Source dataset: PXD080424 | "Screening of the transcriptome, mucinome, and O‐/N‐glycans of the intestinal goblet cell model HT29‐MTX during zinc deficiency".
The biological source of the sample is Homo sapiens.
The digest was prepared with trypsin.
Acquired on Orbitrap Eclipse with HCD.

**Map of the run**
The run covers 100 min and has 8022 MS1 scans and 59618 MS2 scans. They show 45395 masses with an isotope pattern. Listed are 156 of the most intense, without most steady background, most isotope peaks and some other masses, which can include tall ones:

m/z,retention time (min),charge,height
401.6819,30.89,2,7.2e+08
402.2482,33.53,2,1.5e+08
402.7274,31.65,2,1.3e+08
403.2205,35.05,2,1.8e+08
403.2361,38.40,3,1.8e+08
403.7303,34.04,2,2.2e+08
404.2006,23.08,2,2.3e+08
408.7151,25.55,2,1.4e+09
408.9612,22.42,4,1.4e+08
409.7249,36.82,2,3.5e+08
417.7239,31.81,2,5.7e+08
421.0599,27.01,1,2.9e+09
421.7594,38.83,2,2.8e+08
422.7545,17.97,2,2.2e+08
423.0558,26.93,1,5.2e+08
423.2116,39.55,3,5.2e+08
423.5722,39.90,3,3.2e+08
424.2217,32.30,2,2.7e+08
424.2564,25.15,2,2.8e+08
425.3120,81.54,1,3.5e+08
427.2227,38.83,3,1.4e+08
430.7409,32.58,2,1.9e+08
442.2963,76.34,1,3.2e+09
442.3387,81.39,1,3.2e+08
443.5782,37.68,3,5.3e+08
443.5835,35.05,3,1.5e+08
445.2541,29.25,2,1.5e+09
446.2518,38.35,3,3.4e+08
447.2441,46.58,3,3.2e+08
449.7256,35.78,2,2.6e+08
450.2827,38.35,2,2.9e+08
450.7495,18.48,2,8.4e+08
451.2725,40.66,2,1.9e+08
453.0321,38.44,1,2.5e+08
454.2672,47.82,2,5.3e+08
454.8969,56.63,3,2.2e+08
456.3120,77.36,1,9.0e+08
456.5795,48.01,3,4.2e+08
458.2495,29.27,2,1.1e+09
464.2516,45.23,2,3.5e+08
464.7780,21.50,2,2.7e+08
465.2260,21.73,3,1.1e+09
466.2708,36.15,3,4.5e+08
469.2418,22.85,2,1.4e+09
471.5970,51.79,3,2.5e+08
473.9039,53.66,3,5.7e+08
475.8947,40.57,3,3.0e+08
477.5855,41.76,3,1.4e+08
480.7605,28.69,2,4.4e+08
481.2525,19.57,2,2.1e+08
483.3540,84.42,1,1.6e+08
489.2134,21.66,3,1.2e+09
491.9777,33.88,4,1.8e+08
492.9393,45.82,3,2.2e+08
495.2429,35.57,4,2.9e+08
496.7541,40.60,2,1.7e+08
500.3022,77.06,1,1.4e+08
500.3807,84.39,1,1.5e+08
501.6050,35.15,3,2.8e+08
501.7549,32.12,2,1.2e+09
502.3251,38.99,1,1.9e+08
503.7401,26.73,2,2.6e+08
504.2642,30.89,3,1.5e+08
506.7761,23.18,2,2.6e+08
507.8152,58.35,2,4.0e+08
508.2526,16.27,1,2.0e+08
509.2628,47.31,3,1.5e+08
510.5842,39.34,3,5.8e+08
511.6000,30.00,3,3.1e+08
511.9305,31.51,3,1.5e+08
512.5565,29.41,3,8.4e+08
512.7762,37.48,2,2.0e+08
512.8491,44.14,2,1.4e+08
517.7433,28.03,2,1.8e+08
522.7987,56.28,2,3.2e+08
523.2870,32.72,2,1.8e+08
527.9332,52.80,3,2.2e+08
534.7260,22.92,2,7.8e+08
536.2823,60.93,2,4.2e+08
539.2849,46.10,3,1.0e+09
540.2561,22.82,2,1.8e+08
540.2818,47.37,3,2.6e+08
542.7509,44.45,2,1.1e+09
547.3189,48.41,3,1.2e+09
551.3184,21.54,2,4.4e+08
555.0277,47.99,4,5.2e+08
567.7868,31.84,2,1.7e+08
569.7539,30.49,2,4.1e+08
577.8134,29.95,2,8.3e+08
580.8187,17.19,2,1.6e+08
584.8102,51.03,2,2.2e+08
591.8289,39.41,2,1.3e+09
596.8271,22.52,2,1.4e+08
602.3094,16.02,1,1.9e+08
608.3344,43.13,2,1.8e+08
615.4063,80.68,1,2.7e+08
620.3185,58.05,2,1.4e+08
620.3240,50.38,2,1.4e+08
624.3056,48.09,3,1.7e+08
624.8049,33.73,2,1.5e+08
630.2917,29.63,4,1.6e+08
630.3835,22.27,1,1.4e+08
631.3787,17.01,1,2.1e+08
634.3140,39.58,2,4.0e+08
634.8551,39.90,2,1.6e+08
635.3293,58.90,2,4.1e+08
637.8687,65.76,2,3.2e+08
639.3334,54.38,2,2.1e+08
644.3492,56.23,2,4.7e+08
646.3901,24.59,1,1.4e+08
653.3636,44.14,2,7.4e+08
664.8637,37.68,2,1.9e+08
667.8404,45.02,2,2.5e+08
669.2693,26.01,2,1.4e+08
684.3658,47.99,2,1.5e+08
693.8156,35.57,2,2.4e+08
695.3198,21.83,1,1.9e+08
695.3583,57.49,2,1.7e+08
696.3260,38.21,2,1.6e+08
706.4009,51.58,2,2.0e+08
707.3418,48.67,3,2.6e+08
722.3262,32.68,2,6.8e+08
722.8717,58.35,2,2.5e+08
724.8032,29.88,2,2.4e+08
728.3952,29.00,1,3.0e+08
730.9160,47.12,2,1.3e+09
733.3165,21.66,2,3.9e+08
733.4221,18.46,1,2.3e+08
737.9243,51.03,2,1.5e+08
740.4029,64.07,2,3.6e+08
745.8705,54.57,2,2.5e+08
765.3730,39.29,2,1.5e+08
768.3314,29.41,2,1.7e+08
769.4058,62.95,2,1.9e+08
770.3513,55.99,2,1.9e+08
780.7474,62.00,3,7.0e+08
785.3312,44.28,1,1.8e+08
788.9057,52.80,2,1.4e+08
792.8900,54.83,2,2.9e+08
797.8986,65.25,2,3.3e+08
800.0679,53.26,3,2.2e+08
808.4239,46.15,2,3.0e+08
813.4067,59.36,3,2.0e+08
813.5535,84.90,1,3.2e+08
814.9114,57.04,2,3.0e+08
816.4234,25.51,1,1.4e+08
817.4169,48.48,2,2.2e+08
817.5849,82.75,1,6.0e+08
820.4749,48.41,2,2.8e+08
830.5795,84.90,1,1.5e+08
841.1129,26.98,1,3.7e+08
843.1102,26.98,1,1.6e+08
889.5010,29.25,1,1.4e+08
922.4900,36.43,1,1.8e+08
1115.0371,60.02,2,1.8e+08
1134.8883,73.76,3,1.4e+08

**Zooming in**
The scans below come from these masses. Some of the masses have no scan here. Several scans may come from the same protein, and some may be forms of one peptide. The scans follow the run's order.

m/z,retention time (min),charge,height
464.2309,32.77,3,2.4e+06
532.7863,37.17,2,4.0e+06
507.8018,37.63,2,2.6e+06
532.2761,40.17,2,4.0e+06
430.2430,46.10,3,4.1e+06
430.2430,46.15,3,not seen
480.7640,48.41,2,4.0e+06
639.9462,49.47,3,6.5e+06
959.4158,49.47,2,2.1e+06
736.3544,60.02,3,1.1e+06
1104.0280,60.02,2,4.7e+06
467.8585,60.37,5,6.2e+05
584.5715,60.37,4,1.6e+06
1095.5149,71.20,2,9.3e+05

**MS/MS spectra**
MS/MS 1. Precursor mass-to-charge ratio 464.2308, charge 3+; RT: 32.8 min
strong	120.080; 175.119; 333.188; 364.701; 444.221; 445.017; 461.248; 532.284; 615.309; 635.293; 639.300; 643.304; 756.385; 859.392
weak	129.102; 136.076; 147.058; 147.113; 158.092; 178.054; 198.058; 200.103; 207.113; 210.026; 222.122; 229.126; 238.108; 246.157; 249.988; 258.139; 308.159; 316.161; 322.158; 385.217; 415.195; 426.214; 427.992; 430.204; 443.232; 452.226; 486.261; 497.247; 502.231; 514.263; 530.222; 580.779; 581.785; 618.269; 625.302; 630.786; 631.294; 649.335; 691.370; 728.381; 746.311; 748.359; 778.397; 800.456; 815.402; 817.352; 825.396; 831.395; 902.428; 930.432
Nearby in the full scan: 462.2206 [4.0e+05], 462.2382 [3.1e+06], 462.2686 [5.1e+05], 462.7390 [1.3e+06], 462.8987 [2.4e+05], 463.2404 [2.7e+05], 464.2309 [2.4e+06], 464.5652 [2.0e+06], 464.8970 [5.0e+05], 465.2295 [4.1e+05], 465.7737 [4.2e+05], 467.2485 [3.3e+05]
Annotation:
158.09  y1-NH3
175.12  y1
200.10  int(AQ)
222.12  y4-H2O 2+
229.13  y2-NH3
246.16  y2
316.16  y3-NH3
322.16  b5 2+
333.19  y3
385.22  b3
415.20  int(REE)
430.20  b7 2+
443.23  y4-H2O
444.22  y4-NH3
461.25  y4
514.26  b4
530.22  int(DREE)
532.28  y5
581.79  y10 2+
615.31  a5
618.27  y6-NH3
625.30  b5-H2O
630.79  y11-NH3 2+
635.29  y6
639.30  y11 2+
643.30  b5
756.39  b6
859.39  b7
930.43  b8
Proposed peptides:
1. IDREELCAQSAR (95%)

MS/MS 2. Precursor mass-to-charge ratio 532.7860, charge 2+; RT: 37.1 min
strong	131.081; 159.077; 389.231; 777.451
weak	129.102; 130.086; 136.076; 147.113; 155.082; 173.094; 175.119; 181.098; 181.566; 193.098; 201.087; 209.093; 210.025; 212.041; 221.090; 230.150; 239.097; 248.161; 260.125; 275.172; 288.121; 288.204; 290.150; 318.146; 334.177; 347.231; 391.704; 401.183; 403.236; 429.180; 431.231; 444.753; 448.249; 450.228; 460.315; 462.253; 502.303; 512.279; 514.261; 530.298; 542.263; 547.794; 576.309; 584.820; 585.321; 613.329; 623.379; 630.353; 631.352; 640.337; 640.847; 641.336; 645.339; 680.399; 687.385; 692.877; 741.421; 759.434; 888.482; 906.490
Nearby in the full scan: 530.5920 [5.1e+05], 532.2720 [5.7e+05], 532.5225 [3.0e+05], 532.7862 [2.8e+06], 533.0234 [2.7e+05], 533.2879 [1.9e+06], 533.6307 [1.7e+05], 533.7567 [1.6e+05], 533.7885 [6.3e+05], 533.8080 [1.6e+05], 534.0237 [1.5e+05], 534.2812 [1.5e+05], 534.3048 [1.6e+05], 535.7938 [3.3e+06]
Annotation:
129.10  y1-H2O
130.09  y1-NH3
131.08  a2
136.08  imm. Y
147.11  y1
155.08  int(PG)
159.08  b2
173.09  int(AE-CO)
201.09  int(AE)
230.15  y2-H2O
248.16  y2
260.13  a3
288.12  b3
318.15  int(PGY)
334.18  int(GYL)
347.23  y3
389.23  y7 2+
431.23  int(PGYL)
444.75  y8-H2O 2+
460.32  y4
530.30  int(PGYLV)
623.38  y5
631.35  int(PGYLVT)
680.40  y6
759.43  y7-H2O
777.45  y7
888.48  y8-H2O
906.49  y8
Proposed peptides:
1. SAEPGYLVTK (99%)

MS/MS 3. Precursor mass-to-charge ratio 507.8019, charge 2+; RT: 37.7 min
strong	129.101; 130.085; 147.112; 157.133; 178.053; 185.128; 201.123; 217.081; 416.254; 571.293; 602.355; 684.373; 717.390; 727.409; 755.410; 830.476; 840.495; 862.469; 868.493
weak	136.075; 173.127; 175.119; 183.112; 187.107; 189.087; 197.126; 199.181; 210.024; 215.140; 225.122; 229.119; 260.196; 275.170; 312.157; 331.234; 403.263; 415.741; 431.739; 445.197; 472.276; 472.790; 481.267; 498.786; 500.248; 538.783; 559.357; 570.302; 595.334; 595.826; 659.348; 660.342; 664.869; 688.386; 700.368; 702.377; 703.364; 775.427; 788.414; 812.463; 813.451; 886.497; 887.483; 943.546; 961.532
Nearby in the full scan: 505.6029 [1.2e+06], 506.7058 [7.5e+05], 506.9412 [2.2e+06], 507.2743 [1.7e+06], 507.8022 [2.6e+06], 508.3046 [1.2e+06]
Annotation:
129.10  y1-H2O
130.09  y1-NH3
147.11  y1
157.13  a2
185.13  b2
201.12  int(LD-CO)
229.12  int(LD)
260.20  y2
331.23  y3
415.74  y7 2+
472.28  y8 2+
498.79  p-H2O 2+
500.25  int(LDRD)
602.36  y5
684.37  b6
700.37  y6-NH3
717.39  y6
727.41  a7
755.41  b7
812.46  y7-H2O
813.45  y7-NH3
830.48  y7
840.50  a8
868.49  b8
943.55  y8
Proposed peptides:
1. ALLDRDALK (99%)

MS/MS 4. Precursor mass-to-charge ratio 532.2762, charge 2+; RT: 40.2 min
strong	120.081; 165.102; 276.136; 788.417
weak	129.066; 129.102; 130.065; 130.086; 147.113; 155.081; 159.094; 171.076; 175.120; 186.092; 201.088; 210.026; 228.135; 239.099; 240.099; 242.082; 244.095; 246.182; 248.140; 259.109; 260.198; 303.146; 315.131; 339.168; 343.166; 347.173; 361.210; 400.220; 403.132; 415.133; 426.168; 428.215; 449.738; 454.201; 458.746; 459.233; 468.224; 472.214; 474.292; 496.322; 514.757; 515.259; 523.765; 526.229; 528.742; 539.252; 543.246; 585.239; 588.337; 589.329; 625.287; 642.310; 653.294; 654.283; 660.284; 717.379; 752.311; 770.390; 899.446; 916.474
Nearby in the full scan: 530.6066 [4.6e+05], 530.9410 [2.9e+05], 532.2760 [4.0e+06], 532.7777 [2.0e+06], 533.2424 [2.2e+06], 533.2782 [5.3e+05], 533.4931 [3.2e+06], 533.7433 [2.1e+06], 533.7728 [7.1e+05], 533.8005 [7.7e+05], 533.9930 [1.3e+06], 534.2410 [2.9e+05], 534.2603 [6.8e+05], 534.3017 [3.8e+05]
Annotation:
120.08  imm. F
129.10  y1-H2O
130.09  y1-NH3
147.11  y1
201.09  int(AE)
228.14  int(NL)
244.10  int(EN)
246.18  y2
248.14  a2
259.11  b2-NH3
276.14  b2
315.13  int(AEN)
347.17  b3
361.21  y3
428.22  int(AENL)
449.74  y8-H2O 2+
458.75  y8 2+
474.29  y4
523.77  p-NH3 2+
588.34  y5
717.38  y6
788.42  y7
899.45  y8-NH3
916.47  y8
Proposed peptides:
1. FQAENLDVK (99%)

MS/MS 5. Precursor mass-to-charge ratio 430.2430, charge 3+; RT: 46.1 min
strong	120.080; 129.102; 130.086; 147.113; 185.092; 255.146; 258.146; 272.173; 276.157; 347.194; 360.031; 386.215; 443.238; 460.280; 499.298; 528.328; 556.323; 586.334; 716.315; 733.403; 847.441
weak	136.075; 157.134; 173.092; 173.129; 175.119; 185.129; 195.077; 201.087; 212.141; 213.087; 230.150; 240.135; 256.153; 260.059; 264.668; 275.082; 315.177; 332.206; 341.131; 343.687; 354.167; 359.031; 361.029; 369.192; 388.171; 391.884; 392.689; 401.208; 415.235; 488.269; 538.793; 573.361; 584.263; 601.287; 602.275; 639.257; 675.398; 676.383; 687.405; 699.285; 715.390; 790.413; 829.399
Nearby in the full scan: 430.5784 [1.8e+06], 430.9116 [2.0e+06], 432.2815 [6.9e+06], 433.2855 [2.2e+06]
Annotation:
120.08  imm. F
175.12  y1
255.15  y2-NH3
272.17  y2
315.18  b3
343.69  b6-NH3 2+
369.19  y3-NH3
386.22  y3
415.24  y7-NH3 2+
443.24  b4
499.30  y4
528.33  a5
556.32  b5
586.33  y5
715.39  y6-H2O
733.40  y6
790.41  b7
Proposed peptides:
1. GRTQLFSLNPR (99%)

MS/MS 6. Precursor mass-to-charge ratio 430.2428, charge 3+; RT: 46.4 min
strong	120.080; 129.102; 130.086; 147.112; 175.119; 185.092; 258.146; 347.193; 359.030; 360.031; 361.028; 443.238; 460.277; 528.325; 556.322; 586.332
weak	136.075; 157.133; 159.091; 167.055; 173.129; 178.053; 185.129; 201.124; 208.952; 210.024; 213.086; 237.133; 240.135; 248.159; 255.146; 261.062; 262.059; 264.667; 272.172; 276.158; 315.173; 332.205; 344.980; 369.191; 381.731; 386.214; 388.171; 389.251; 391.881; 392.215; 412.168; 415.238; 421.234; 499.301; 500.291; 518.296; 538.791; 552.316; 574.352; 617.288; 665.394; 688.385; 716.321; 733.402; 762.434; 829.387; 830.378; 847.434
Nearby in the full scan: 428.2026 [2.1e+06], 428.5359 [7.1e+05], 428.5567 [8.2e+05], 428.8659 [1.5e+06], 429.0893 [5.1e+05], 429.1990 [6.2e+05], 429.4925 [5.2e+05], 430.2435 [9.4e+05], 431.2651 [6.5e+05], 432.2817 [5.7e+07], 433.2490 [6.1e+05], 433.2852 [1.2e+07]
Same precursor as scan 5 and at about the same time. Shared peaks include that scan's b4, b5, y1, y2, y3, y4, y5 and y6.
Annotation:
120.08  imm. F
175.12  y1
255.15  y2-NH3
272.17  y2
315.17  b3
369.19  y3-NH3
386.21  y3
415.24  y7-NH3 2+
443.24  b4
499.30  y4
528.33  a5
556.32  b5
586.33  y5
733.40  y6
Proposed peptides:
1. GRTQLFSLNPR (99%)

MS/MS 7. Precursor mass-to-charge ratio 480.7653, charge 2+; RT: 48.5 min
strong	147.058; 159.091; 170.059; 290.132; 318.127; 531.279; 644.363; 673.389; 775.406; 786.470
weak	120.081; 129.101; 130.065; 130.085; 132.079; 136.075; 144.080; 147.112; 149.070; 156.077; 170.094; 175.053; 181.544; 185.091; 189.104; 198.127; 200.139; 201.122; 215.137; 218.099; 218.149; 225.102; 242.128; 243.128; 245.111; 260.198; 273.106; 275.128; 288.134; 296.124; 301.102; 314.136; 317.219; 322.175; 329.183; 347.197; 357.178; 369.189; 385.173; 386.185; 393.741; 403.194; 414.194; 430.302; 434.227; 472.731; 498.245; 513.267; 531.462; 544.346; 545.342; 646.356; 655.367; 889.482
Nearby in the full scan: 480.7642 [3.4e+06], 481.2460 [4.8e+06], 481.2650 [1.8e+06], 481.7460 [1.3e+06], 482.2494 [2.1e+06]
Annotation:
129.10  y1-H2O
130.09  y1-NH3
147.06  a2
147.11  y1
175.05  b2
260.20  y2
288.13  b3
317.22  y3
357.18  int(LEN)
393.74  y7 2+
430.30  y4
544.35  y5
655.37  y6-H2O
673.39  y6
786.47  y7
889.48  y8
Proposed peptides:
1. ACLENLGLK (99%)

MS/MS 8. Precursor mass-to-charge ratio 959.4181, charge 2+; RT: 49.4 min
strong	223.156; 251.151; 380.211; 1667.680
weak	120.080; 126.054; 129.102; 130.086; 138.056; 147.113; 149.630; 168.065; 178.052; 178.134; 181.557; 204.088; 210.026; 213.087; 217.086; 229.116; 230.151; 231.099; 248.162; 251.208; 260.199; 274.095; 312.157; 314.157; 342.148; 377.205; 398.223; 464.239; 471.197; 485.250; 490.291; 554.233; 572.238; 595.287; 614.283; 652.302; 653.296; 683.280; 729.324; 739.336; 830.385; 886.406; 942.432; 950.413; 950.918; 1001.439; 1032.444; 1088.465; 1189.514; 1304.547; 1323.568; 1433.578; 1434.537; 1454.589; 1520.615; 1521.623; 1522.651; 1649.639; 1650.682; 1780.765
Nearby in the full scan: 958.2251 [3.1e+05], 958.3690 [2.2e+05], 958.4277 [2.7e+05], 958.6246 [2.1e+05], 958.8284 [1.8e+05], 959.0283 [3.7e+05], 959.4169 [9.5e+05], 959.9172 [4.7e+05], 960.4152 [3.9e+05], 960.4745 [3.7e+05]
Annotation:
120.08  imm. F
129.10  y1-H2O
130.09  y1-NH3
147.11  y1
213.09  int(ET-H2O)
223.16  a2
230.15  y2-H2O
231.10  int(ET)
248.16  y2
251.15  b2
377.21  y3
380.21  b3-H2O
398.22  b3
464.24  y4
485.25  b4
595.29  y5
652.30  y6
729.32  b6
739.34  y7
830.39  b7
886.41  y8
950.41  p-H2O 2+
950.92  p-NH3 2+
1001.44  y9
1032.44  b9
1088.47  y10
1189.51  y11
1304.55  y12
1323.57  b12
1433.58  y13
1454.59  b13
1520.62  y14
1521.62  y14 isotope
1650.68  y15-NH3
1667.68  y15
1780.77  y16
Proposed peptides:
1. HIFSEDTSDFSGMSETK (99%)

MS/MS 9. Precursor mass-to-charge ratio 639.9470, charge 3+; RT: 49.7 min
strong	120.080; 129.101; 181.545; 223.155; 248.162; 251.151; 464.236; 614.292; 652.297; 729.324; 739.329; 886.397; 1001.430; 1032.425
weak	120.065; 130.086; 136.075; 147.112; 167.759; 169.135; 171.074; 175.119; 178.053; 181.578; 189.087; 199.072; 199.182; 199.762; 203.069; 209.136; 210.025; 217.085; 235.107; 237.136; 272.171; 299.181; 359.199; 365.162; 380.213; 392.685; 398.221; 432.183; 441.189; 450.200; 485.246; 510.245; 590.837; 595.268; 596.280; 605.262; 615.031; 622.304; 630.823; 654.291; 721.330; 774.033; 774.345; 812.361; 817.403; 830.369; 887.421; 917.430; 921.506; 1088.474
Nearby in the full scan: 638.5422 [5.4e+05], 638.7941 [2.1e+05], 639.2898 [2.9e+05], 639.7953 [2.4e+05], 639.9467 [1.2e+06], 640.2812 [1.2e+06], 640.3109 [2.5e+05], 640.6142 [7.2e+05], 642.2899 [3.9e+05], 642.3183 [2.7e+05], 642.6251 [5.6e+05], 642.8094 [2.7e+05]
Same neutral mass as scan 8, in a different charge state and at about the same time. The peaks in common include that scan's y1, y2, y4, y6, y7, y8, y9 and y10.
Annotation:
120.08  imm. F
129.10  y1-H2O
130.09  y1-NH3
147.11  y1
189.09  int(TS)
223.16  a2
235.11  int(FS)
248.16  y2
251.15  b2
359.20  y3-H2O
365.16  b6 2+
380.21  b3-H2O
398.22  b3
450.20  b8-H2O 2+
464.24  y4
485.25  b4
595.27  y5
596.28  b5-H2O
614.29  b5
652.30  y6
721.33  y7-H2O
729.32  b6
739.33  y7
812.36  b7-H2O
830.37  b7
886.40  y8
1001.43  y9
1032.43  b9
1088.47  y10
Proposed peptides:
1. HIFSEDTSDFSGMSETK (99%)

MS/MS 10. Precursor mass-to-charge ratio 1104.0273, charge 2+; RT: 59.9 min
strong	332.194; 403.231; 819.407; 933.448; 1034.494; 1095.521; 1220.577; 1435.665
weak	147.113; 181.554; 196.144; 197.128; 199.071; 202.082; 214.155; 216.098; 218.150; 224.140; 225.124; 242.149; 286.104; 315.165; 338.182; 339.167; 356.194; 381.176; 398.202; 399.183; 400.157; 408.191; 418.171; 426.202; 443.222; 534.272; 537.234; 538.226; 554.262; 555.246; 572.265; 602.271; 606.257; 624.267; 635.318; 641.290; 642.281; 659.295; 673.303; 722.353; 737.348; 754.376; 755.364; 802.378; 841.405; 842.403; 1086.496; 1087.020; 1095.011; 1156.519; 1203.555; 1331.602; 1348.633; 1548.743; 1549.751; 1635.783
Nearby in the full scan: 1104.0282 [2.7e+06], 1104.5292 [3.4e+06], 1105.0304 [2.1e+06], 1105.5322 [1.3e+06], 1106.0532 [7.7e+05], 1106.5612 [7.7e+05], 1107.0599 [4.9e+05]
Annotation:
147.11  y1
202.08  int(NS)
214.16  a2
216.10  int(SQ)
218.15  y2
224.14  b2-H2O
225.12  b2-NH3
242.15  b2
315.17  y3-NH3
332.19  y3
338.18  b3-H2O
339.17  b3-NH3
356.19  b3
403.23  y4
426.20  b4-NH3
443.22  b4
534.27  y5
554.26  b5-H2O
555.25  b5-NH3
572.27  b5
602.27  y11-NH3 2+
635.32  y6
641.29  b6-H2O
642.28  b6-NH3
659.30  b6
722.35  y7
754.38  b7-H2O
755.36  b7-NH3
802.38  y8-NH3
819.41  y8
841.41  b8-H2O
842.40  b8-NH3
933.45  y9
1034.49  y10
1095.01  p-H2O 2+
1095.52  p-NH3 2+
1156.52  b10-NH3
1203.56  y11-NH3
1220.58  y11
1331.60  y12-NH3
1348.63  y12
1435.67  y13
1548.74  y14
1549.75  y14 isotope
1635.78  y15
Proposed peptides:
1. QLNSESLSQWTNPSTMANAK (99%)

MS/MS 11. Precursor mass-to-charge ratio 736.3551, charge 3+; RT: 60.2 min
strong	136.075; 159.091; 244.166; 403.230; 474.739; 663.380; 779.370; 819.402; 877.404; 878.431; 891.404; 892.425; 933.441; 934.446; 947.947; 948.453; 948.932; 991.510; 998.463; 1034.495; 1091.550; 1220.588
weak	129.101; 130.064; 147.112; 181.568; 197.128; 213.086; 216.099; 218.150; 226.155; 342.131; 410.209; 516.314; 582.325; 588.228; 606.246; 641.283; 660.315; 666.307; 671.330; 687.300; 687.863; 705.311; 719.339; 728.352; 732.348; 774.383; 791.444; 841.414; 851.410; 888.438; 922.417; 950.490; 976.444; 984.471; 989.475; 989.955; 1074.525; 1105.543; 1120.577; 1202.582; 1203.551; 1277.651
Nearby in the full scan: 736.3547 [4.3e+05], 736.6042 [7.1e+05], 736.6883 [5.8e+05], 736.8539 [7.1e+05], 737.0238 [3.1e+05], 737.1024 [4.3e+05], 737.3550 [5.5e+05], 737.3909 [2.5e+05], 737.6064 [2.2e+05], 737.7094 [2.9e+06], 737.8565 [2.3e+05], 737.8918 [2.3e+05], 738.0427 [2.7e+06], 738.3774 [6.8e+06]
Same neutral mass as scan 10, in a different charge state and at about the same time. Recurring here: that scan's y1, y2, y4, y8, y9, y10 and y11.
Annotation:
129.10  y1-H2O
147.11  y1
159.09  imm. W
218.15  y2
403.23  y4
410.21  y8 2+
641.28  b6-H2O
666.31  y12-NH3 2+
705.31  y7-NH3
819.40  y8
841.41  b8-H2O
933.44  y9
1034.50  y10
1202.58  y11-H2O
1203.55  y11-NH3
1220.59  y11
Proposed peptides:
1. QLNSESLSQWTNPSTMANAK (90%)

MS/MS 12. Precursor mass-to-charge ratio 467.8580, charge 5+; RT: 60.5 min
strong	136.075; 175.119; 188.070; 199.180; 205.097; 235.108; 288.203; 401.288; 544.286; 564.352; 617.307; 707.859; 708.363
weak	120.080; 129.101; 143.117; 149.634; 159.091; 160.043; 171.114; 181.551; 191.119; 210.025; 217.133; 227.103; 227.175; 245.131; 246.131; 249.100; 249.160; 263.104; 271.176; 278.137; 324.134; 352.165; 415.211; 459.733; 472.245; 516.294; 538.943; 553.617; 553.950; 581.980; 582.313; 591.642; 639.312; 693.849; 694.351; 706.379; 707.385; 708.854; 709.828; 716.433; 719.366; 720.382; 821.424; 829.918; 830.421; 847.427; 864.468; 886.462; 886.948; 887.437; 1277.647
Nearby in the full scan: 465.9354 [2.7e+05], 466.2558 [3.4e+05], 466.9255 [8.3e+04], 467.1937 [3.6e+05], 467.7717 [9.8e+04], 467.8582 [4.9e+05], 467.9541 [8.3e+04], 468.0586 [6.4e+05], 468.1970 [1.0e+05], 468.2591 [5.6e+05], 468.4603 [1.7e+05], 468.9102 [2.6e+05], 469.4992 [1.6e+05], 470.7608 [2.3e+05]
Annotation:
120.08  imm. F
136.08  imm. Y
175.12  y1
199.18  a2
227.18  b2
271.18  y2-NH3
288.20  y2
401.29  y3
472.25  b12 3+
553.62  b14 3+
553.95  b14 3+ isotope
564.35  y4
707.86  b12 2+
708.36  b12 2+ isotope
829.92  b14 2+
830.42  b14 2+ isotope
847.43  b7-NH3
864.47  b7
886.46  b15 2+
1277.65  b11
Proposed peptides:
1. ILQHKDELNADHPFIYIIR (99%)

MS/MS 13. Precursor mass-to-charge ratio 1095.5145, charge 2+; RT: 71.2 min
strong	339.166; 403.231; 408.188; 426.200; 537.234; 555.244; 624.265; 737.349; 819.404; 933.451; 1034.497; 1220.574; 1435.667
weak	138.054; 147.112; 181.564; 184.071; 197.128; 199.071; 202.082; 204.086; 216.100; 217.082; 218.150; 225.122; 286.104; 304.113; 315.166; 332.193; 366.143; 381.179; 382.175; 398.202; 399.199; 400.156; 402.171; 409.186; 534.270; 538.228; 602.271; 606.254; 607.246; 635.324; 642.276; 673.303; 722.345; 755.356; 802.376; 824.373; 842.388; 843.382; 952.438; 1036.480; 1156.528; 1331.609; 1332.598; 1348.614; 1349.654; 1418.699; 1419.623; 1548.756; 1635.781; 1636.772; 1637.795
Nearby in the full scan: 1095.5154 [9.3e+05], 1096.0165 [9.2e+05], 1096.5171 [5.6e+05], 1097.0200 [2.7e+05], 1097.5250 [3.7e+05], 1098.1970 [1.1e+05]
Against scan 10, this peptide measures about 17.03 Da lighter. Shared peaks include that scan's y8, y9, y10, y11, y12, y13, y14 and y15. Shifted by that mass: that scan's b2 to 225.12, b3 to 339.17, b4 to 426.20, b5 to 555.24, b6 to 642.28.
Annotation:
147.11  y1
184.07  int(NS-H2O)
197.13  a2
199.07  int(SE-H2O)
202.08  int(NS)
216.10  int(SQ)
217.08  int(SE)
218.15  y2
225.12  b2
286.10  int(SES-H2O)
304.11  int(SES)
315.17  y3-NH3
332.19  y3
339.17  b3
398.20  a4
403.23  y4
408.19  b4-H2O
426.20  b4
534.27  y5
537.23  b5-H2O
555.24  b5
602.27  y11-NH3 2+
624.27  b6-H2O
635.32  y6
642.28  b6
722.35  y7
737.35  b7-H2O
755.36  b7
802.38  y8-NH3
819.40  y8
824.37  b8-H2O
842.39  b8
933.45  y9
952.44  b9-H2O
1034.50  y10
1156.53  b10
1220.57  y11
1331.61  y12-NH3
1348.61  y12
1435.67  y13
1548.76  y14
1635.78  y15
1636.77  y15 isotope
Proposed peptides:
1. [-17.0265]-QLNSESLSQWTNPSTMANAK (99%)

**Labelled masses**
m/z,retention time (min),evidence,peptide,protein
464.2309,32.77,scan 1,IDREELCAQSAR,PCDHGA10 (or a close relative)
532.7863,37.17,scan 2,SAEPGYLVTK,PCDHGA10 (or a close relative)
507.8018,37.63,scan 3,ALLDRDALK,PCDHGA10 (or a close relative)
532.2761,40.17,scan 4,FQAENLDVK,PCDHGA10
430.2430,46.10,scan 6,GRTQLFSLNPR,PCDHGA10 (or a close relative)
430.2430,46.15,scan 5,GRTQLFSLNPR,PCDHGA10 (or a close relative)
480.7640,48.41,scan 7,ACLENLGLK,SERPINB5
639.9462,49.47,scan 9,HIFSEDTSDFSGMSETK,SERPINB5
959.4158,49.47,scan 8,HIFSEDTSDFSGMSETK,SERPINB5
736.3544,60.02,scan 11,QLNSESLSQWTNPSTMANAK,SERPINB5
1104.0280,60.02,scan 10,QLNSESLSQWTNPSTMANAK,SERPINB5
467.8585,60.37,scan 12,ILQHKDELNADHPFIYIIR,SERPINB5
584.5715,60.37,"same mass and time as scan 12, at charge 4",ILQHKDELNADHPFIYIIR,SERPINB5
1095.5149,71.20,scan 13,[-17.0265]-QLNSESLSQWTNPSTMANAK,SERPINB5

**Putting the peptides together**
- Scans 1, 2, 3, 4, 5 and 6: 5 peptides of Protocadherin gamma-A10 (PCDHGA10, Q9Y5H3). These scans cover residues 74-84, 94-105, 137-145, 585-594 and 635-643 of its 936 residues. 4 of the peptides could also come from a close relative.
- Scans 7, 8, 9, 10, 11, 12 and 13: 4 peptides of Serpin B5 (SERPINB5, P36952). These scans cover residues 249-268, 286-311 and 341-359 of its 375 residues.